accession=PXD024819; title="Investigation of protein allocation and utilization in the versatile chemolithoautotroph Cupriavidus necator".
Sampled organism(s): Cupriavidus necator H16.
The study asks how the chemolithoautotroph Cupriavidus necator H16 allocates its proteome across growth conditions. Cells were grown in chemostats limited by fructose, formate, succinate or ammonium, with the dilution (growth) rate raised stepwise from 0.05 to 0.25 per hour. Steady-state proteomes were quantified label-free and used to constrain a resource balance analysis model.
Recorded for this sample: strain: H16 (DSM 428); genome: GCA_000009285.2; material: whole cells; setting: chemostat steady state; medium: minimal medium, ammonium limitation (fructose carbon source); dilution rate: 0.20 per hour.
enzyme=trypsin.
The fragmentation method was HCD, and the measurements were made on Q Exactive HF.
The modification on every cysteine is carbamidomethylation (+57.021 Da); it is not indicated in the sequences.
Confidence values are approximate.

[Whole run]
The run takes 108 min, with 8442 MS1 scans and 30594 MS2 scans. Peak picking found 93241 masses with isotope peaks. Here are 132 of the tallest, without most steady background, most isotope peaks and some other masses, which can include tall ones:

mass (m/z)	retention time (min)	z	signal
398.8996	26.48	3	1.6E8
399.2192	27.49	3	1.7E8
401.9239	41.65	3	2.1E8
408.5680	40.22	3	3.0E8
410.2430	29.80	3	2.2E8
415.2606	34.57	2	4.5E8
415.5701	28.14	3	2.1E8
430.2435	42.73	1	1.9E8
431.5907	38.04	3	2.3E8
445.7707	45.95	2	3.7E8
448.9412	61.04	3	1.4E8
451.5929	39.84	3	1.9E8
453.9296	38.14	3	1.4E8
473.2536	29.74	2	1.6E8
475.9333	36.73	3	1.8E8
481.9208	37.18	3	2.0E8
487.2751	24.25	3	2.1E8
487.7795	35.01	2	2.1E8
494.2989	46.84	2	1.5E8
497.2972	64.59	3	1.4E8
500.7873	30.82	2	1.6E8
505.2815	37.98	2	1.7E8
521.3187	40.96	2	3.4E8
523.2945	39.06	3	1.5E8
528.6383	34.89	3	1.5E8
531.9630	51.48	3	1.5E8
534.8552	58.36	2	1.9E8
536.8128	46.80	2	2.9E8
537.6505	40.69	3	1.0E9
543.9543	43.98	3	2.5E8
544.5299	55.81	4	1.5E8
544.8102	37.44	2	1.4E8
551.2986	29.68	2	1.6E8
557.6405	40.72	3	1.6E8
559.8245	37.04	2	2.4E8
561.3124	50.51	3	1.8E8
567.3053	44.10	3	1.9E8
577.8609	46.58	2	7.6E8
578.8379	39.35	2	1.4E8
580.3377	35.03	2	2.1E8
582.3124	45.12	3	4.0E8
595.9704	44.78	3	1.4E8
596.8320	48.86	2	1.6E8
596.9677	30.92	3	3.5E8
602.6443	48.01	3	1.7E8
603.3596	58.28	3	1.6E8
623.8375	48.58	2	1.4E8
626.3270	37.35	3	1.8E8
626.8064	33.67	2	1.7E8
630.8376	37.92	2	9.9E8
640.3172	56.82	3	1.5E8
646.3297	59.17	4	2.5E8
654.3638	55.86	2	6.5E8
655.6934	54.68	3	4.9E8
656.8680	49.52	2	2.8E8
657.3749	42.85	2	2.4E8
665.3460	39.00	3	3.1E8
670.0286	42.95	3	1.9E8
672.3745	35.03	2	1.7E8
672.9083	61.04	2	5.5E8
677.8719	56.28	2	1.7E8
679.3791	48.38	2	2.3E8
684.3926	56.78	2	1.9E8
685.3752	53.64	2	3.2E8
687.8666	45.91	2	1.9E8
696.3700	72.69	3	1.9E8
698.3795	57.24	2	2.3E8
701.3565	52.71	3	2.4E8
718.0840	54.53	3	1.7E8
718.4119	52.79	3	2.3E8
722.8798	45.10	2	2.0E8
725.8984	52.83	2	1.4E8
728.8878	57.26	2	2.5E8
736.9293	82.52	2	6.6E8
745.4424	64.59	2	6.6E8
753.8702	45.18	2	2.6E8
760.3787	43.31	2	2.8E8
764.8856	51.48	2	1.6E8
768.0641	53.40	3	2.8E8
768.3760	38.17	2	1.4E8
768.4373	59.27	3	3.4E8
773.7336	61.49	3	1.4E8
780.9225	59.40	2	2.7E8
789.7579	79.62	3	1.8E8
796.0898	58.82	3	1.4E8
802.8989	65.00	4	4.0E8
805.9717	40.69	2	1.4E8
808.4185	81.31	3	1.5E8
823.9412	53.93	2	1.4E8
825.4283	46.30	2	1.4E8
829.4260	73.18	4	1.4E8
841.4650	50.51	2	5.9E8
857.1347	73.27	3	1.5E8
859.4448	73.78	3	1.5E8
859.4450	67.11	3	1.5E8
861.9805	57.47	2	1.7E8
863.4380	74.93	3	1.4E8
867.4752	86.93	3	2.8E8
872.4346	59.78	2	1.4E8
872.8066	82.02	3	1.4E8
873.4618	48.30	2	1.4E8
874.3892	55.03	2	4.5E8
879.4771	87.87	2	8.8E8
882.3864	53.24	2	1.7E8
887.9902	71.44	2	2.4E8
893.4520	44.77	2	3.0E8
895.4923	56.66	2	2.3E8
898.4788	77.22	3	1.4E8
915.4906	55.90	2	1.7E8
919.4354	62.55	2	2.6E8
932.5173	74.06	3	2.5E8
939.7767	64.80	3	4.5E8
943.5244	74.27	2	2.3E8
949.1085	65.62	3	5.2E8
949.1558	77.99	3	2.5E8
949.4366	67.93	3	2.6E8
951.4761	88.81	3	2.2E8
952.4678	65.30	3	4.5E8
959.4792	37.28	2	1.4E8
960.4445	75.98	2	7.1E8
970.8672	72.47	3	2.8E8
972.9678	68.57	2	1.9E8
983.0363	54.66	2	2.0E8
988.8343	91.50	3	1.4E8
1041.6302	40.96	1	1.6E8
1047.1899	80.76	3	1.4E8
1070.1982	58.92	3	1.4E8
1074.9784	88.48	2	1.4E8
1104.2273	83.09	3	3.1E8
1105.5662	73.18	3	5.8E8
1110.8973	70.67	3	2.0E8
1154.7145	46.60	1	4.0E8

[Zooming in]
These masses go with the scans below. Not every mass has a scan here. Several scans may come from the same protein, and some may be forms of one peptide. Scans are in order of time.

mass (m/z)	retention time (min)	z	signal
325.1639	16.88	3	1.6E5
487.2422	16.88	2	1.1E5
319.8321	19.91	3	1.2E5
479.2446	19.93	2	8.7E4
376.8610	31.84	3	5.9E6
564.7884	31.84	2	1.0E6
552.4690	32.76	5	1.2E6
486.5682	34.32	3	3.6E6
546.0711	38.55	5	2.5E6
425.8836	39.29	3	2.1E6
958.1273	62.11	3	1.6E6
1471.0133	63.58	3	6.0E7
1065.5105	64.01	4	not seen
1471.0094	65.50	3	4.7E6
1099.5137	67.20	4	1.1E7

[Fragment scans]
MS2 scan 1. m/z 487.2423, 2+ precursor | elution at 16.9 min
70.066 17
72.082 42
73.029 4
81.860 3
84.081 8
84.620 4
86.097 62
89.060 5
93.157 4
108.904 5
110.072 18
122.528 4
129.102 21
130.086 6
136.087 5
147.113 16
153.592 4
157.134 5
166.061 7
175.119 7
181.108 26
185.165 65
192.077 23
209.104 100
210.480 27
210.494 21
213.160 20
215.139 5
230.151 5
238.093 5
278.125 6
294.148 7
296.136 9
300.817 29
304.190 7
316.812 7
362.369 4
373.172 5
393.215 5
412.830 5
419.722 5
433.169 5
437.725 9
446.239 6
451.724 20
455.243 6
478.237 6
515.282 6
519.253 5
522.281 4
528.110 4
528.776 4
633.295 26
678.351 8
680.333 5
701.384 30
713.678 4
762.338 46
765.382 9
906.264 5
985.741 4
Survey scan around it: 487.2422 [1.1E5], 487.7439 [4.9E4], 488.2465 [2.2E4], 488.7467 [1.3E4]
Sequence: AHSVADVM[Oxidation]K (99%)
From: Glutamine synthetase (glnA1, Q0K990)
Assigned peaks: b2 (209.104), imm(V) (72.082), y7-CH4SO (701.384), a2 (181.108), y1-H2O (129.102), y8 2+ (451.724), imm(H) (110.072), y1 (147.113), y7 (765.382), b3 (296.136), imm(K-NH3) (84.081), y6 (678.351), y2 (294.148), y1-NH3 (130.086), prec-H2O 2+ (478.237), y5-CH4SO (515.282), b3-H2O (278.125), prec-CH4SO 2+ (455.243), y3 (393.215), b7 (680.333), y2-CH4SO (230.151), int. SVAD (373.172), y8-CH4SO 2+ (419.722)

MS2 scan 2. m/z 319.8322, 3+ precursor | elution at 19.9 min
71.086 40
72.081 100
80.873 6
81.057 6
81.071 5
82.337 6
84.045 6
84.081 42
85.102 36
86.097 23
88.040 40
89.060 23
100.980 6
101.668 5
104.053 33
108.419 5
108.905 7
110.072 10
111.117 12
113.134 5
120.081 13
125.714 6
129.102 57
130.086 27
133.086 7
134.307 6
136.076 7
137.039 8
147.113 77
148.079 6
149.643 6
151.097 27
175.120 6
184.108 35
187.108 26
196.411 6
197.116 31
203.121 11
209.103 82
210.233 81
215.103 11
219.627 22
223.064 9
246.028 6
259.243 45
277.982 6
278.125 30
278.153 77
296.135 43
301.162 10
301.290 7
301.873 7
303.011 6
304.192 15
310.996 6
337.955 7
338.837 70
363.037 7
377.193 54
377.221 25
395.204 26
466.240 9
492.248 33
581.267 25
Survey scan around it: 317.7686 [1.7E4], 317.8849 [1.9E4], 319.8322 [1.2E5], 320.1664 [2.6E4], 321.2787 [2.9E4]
Against scan 1, the neutral mass is about 16.00 Da lighter. Recurring here: that scan's b2, b3 and y1. Moved by the same mass: that scan's y2 to 278.153, y3 to 377.221.
Sequence: AHSVADVMK (99%)
From: Glutamine synthetase (glnA1, Q0K990)
Assigned peaks: imm(V) (72.081), b2 (209.103), y2 (278.153), y1 (147.113), y1-H2O (129.102), b4-H2O (377.193), b3 (296.135), imm(K-NH3) (84.081), imm(D) (88.040), y4 (492.248), imm(M) (104.053), b3-H2O (278.125), y1-NH3 (130.086), int. SV (187.108), b4 (395.204), b6 (581.267), y3 (377.221), int. DV (215.103), imm(H) (110.072), b5 (466.240)

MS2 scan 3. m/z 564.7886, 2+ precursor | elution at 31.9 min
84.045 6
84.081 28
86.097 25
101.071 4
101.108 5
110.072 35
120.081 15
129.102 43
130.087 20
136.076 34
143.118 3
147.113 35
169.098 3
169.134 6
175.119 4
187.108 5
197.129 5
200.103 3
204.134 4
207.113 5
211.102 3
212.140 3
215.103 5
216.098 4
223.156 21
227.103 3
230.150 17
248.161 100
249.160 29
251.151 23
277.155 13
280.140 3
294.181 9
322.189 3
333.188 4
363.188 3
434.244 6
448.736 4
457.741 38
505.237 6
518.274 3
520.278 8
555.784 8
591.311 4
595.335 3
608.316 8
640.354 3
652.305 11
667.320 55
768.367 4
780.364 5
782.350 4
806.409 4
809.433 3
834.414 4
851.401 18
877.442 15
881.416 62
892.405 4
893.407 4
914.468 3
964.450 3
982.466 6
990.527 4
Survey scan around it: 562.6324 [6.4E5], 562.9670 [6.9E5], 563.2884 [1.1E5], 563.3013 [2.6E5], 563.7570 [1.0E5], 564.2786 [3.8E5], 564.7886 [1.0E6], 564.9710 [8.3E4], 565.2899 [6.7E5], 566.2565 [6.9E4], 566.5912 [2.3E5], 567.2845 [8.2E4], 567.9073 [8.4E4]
Sequence: VDFRFTDTK (98%)
From: Glutamine synthetase (glnA1, Q0K990)
Assigned peaks: y2 (248.161), b7 (881.416), y1-H2O (129.102), y7 2+ (457.741), y1 (147.113), imm(K-NH3) (84.081), y1-NH3 (130.087), y2-H2O (230.150), imm(F) (120.081), prec-H2O 2+ (555.784), b8 (982.466), a2 (187.108), b2 (215.103), imm(K) (101.108), y7-H2O 2+ (448.736), b8-H2O (964.450), y7 (914.468), b4 (518.274), y3 (363.188)

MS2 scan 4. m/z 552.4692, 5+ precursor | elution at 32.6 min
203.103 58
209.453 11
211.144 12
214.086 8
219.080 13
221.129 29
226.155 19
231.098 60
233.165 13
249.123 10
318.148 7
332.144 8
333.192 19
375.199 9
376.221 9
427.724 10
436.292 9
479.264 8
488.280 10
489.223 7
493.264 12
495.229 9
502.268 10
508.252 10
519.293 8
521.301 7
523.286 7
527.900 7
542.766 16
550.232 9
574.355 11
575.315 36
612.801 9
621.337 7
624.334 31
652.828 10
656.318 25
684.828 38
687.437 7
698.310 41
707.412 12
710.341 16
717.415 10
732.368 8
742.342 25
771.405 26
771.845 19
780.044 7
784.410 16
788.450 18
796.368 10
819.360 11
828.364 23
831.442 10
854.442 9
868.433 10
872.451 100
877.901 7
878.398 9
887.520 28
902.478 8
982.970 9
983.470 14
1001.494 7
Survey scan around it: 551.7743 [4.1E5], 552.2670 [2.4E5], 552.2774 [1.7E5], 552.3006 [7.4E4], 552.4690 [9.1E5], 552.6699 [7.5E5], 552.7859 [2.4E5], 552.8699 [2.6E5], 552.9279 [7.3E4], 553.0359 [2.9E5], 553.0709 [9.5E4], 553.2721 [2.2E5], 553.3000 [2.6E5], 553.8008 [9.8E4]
Sequence: TATFM[Dioxidation]PKPVVGDNGSGM[Oxidation]HVHQSVWK (35%) or something else (65%)
From: a variant or close relative of Glutamine synthetase (glnA1, Q0K990), if the peptide is right
Assigned peaks: y12 2+ (684.828), y11 2+ (656.318), y2 (333.192), y6 (784.410), y15-NH3 2+ (819.360), y4-NH3 (502.268), b16 2+ (796.368), y12-CH4SO 2+ (652.828), y10 2+ (612.801), y4 (519.293), y21 3+ (780.044)

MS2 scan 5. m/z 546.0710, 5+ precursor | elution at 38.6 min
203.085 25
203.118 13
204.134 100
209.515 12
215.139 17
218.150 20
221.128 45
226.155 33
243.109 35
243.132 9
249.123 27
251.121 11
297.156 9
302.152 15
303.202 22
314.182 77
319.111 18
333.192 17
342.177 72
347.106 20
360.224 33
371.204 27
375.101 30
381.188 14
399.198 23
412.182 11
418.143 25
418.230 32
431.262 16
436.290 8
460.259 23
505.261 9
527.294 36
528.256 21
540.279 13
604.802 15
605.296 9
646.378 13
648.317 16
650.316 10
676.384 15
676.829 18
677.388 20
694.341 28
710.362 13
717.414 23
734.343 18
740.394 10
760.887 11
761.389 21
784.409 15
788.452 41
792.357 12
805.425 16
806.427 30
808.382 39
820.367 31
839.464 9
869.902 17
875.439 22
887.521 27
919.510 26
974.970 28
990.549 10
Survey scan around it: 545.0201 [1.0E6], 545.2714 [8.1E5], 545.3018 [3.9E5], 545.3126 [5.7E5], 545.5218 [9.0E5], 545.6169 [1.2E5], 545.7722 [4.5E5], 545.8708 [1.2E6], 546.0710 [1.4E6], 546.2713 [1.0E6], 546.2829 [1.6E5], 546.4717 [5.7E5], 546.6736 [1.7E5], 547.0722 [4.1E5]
Sequence: TATFM[Oxidation]PKPVVGDNGSGMHVHQSVWK (60%) or something else (40%)
From: a variant or close relative of Glutamine synthetase (glnA1, Q0K990), if the peptide is right
Assigned peaks: y12 2+ (676.829), y2 (333.192), y11 2+ (648.317), y10 2+ (604.802), y6 (784.409)

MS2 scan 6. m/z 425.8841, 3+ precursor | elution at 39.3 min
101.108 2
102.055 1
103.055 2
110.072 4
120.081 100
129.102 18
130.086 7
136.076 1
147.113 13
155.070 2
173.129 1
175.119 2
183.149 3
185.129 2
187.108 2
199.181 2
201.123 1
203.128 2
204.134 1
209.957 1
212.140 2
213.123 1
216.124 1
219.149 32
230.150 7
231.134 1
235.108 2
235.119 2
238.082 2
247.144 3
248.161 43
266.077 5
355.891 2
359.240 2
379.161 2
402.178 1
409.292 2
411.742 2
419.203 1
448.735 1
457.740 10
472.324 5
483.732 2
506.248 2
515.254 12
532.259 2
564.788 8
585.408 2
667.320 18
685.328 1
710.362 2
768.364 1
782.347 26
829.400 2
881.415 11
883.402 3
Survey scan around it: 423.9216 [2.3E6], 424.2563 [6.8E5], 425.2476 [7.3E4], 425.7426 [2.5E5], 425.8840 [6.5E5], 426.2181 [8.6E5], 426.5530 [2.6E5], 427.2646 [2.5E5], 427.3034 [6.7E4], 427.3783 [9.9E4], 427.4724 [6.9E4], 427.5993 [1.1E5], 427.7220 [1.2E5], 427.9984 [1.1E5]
Compared with scan 3, this peptide measures about 147.07 Da heavier. Recurring here: scan 3's y1, y2 and y7 2+.
Sequence: FVDFRFTDTK (99%)
From: Glutamine synthetase (glnA1, Q0K990)
Assigned peaks: imm(F) (120.081), y2 (248.161), a2 (219.149), y1-H2O (129.102), y1 (147.113), y8 2+ (515.254), y7 2+ (457.740), y9 2+ (564.788), y1-NH3 (130.086), y2-H2O (230.150), b2 (247.144), imm(K) (101.108), y8-H2O 2+ (506.248), y7-H2O 2+ (448.735), y2-NH3 (231.134), int. DFR (419.203)

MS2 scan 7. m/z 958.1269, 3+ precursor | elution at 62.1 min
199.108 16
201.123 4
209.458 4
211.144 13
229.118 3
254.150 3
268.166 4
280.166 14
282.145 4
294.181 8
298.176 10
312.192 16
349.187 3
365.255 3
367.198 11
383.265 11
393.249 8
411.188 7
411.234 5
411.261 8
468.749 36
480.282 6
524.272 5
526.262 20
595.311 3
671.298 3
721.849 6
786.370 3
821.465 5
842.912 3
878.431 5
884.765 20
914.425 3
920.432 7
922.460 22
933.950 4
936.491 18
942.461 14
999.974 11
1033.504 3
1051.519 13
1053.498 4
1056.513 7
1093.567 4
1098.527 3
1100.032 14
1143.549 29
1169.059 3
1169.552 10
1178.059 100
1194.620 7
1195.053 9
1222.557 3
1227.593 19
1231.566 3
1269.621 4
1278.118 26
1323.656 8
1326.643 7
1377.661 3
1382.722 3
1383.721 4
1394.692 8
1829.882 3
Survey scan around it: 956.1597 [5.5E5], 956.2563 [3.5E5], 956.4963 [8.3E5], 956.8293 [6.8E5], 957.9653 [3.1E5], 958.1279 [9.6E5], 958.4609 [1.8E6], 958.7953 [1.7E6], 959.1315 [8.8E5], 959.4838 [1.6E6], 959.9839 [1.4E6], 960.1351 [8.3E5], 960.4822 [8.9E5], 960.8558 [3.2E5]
Sequence: IPTVCSSLDQSLEYLDN[Deamidated]DREFLTR (90%)
From: a variant or close relative of Glutamine synthetase (glnA1, Q0K990)
Assigned peaks: y7 2+ (468.749), y8 2+ (526.262), y7 (936.491), b3 (312.192), int. PTV-H2O (280.166), y8 (1051.519), b2 (211.144), a4 (383.265), int. PTV (298.176), b4 (411.261), b3-H2O (294.181), b4-H2O (393.249), y23 3+ (920.432), y11 2+ (721.849), y6 (821.465), y6 2+ (411.234), y13 2+ (842.912), y20 2+ (1231.566), y20-H2O 2+ (1222.557), y8-H2O (1033.504), y12 2+ (786.370)

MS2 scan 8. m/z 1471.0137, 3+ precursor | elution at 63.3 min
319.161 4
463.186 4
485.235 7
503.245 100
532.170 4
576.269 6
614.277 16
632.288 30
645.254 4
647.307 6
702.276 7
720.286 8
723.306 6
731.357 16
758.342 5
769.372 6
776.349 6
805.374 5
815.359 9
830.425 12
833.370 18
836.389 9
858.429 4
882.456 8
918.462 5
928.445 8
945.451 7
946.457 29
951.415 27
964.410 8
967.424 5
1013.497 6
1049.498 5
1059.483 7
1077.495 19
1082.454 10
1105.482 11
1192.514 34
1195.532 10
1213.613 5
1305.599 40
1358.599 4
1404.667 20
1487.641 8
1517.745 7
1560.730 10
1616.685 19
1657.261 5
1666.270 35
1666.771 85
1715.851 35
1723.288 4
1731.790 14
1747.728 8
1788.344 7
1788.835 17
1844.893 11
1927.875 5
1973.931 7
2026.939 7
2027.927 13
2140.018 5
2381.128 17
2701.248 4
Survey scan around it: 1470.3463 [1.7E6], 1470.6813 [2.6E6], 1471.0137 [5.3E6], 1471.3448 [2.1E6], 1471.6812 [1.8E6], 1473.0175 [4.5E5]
Sequence: GIEASDM[Oxidation]LLM[Oxidation]PDPNTANVDPFYEEPTLVLTCDVVEPSDGK (40%) or GIEASDM[Oxidation]LLMP[Oxidation]DPNTANVDPFYEEPTLVLTCDVVEPSDGK (10%) or GIEASDM[Oxidation]LLMPDP[Oxidation]NTANVDPFYEEPTLVLTCDVVEPSDGK (10%) or GIEASDM[Oxidation]LLMPDPNTANVDPFYEEP[Oxidation]TLVLTCDVVEPSDGK (10%) or something else (30%)
Same sequence; the site is what is uncertain.
From: a variant or close relative of Glutamine synthetase (glnA1, Q0K990), if the peptide is right
Assigned peaks, assuming the first: y5 (503.245), y6 (632.288), b9 (946.457), b8 (833.370), y7 (731.357), y6-H2O (614.277), y8 (830.425), y10 (1105.482), b8-H2O (815.359), b9-CH4SO (882.456), b9-H2O (928.445), b7 (720.286), y5-H2O (485.235), b7-H2O (702.276), y9 (945.451), b8-CH4SO (769.372), a8 (805.374), a9 (918.462), y3 (319.161), int. SDM[Oxidation]L (463.186)

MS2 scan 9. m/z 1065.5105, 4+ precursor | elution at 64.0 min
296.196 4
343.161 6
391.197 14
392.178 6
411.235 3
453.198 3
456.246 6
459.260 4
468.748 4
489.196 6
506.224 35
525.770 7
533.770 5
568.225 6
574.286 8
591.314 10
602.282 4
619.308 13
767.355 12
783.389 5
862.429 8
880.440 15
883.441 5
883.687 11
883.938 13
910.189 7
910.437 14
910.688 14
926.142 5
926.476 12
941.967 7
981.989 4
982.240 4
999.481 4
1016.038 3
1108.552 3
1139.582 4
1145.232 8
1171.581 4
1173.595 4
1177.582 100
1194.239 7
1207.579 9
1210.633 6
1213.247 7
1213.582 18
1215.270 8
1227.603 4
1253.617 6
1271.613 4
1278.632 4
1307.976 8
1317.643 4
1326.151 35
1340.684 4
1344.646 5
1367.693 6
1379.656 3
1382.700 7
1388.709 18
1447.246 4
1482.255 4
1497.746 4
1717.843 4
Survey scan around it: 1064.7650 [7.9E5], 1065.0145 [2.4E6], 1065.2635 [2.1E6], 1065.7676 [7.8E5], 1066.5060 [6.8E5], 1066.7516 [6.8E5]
Sequence: NLYDLPPEEDAKIPTVCSSLDQ[Deamidated]SLEYLDNDREFLTR picked at isotope +2 (25%) or NLYDLPPEEDAKIPTVCSSLDQSLEYLDNDREFLTR picked at isotope +3 (20%) or NLYDLPPEEDAKIPTVCSSLDQSLEYLDN[Deamidated]DREFLTR picked at isotope +2 (15%) or something else (40%)
A deamidated peptide is hard to tell from a heavier isotope of the unmodified one.
From: a variant or close relative of Glutamine synthetase (glnA1, Q0K990), if the peptide is right
Assigned peaks, assuming the first: b4 (506.224), y31 3+ (1213.582), b3 (391.197), b5 (619.308), a5 (591.314), y8 2+ (525.770), b4-NH3 (489.196), y7 2+ (468.748), b5-NH3 (602.282), y10 (1278.632), y6 2+ (411.235)

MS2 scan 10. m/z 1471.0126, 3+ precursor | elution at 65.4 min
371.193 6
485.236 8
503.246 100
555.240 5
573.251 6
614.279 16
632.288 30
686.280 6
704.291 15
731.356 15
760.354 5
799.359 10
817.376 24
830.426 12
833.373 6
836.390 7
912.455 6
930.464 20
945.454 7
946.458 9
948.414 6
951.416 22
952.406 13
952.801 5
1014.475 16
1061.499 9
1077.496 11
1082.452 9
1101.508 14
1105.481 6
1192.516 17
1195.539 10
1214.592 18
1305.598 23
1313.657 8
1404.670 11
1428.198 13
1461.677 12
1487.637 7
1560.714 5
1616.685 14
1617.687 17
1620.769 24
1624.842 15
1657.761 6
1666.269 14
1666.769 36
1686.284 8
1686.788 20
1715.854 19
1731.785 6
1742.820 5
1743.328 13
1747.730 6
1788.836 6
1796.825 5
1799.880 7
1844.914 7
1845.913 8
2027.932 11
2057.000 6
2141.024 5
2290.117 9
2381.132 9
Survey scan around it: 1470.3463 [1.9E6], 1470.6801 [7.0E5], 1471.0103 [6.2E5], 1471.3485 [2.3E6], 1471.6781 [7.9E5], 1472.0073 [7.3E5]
Sequence: GIEASDMLLM[Oxidation]P[Oxidation]DPNTANVDPFYEEPTLVLTCDVVEPSDGK (30%) or GIEASDMLLM[Oxidation]PDP[Oxidation]NTANVDPFYEEPTLVLTCDVVEPSDGK (30%) or GIEASDMLLM[Oxidation]PDPNTANVDPFYEEP[Oxidation]TLVLTCDVVEPSDGK (15%) or GIEASDMLLM[Oxidation]PDPNTANVDP[Oxidation]FYEEPTLVLTCDVVEPSDGK (15%)
Same sequence; the site is what is uncertain.
From: a variant or close relative of Glutamine synthetase (glnA1, Q0K990)
Assigned peaks, assuming the first: y5 (503.246), y6 (632.288), b8 (817.376), b9 (930.464), y6-H2O (614.279), b7 (704.291), y7 (731.356), y8 (830.426), b10 (1077.496), b8-H2O (799.359), y5-H2O (485.236), y9 (945.454), b7-H2O (686.280), b6 (573.251), b4 (371.193), y10 (1105.481), y32-H2O 2+ (1788.836), b9-H2O (912.455), b6-H2O (555.240)

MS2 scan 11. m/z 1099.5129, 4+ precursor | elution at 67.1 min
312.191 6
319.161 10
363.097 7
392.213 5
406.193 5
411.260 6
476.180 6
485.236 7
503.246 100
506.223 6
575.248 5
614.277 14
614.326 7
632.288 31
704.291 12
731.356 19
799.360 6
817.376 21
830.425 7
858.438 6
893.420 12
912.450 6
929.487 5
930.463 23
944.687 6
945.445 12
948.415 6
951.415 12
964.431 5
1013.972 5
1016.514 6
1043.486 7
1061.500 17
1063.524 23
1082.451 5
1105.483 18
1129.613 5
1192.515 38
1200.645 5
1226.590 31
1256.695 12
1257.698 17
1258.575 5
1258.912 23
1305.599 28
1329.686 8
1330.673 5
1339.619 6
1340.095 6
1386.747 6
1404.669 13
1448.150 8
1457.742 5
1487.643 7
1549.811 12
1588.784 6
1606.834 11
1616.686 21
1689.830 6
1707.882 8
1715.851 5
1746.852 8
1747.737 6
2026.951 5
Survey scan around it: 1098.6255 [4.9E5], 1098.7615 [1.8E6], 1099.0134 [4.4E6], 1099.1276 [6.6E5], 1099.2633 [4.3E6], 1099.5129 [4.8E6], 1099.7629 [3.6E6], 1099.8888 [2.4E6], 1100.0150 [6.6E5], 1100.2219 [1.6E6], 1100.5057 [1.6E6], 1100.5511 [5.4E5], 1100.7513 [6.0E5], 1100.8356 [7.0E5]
Sequence: GIEASDMLLM[Oxidation]PDPNTANVDPFYEEPTLVLTCDVVEPSDGK (75%) or something else (25%)
From: a variant or close relative of Glutamine synthetase (glnA1, Q0K990), if the peptide is right
Assigned peaks: y5 (503.246), y6 (632.288), b9 (930.463), b8 (817.376), y7 (731.356), y10 (1105.483), y6-H2O (614.277), y9 (945.445), b7 (704.291), y3 (319.161), y8 (830.425), y5-H2O (485.236), int. PTLV (411.260), b8-H2O (799.360), b9-H2O (912.450), int. PTL (312.191), int. TCDV (476.180), y4 (406.193)
Further peaks fit a co-eluting peptide: RAVEGTPFASLAEQMTGPLIYGISEDAVSSAK (3+, m/z 1099.22): y4 (392.213), b6 (614.326), y9 (893.420), b9 (929.487), b10 (1016.514), y11 (1063.524), y12 (1226.590), b13 (1329.686), b14 (1457.742), y15 (1549.811), b15 (1588.784), y16 (1606.834), b16 (1689.830), y17 (1707.882), b17 (1746.852)

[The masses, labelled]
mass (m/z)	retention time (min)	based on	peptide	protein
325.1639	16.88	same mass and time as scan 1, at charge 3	AHSVADVM[Oxidation]K	glnA1
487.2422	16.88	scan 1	AHSVADVM[Oxidation]K	glnA1
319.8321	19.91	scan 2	AHSVADVMK	glnA1
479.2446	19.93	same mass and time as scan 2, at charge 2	AHSVADVMK	glnA1
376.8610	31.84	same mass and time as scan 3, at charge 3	VDFRFTDTK	glnA1
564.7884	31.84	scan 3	VDFRFTDTK	glnA1
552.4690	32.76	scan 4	TATFM[Dioxidation]PKPVVGDNGSGM[Oxidation]HVHQSVWK (only a guess)	a variant or close relative of glnA1, if the peptide is right
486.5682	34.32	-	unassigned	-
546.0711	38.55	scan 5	TATFM[Oxidation]PKPVVGDNGSGMHVHQSVWK (uncertain)	a variant or close relative of glnA1, if the peptide is right
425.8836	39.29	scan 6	FVDFRFTDTK	glnA1
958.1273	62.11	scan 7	IPTVCSSLDQSLEYLDN[Deamidated]DREFLTR	a variant or close relative of glnA1
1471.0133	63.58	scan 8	GIEASDM[Oxidation]LLM[Oxidation]PDPNTANVDPFYEEPTLVLTCDVVEPSDGK (only a guess)	a variant or close relative of glnA1, if the peptide is right
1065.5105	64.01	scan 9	NLYDLPPEEDAKIPTVCSSLDQ[Deamidated]SLEYLDNDREFLTR picked at isotope +2 (only a guess)	a variant or close relative of glnA1, if the peptide is right
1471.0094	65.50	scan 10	GIEASDMLLM[Oxidation]P[Oxidation]DPNTANVDPFYEEPTLVLTCDVVEPSDGK (site uncertain)	a variant or close relative of glnA1
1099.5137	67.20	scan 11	GIEASDMLLM[Oxidation]PDPNTANVDPFYEEPTLVLTCDVVEPSDGK (uncertain)	a variant or close relative of glnA1, if the peptide is right

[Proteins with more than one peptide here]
- Scans 1, 2, 3, 6, 7 and 10: 5 peptides of Glutamine synthetase (glnA1, Q0K990) or of its close relatives. Scans 4, 5, 8, 9 and 11 may belong here too.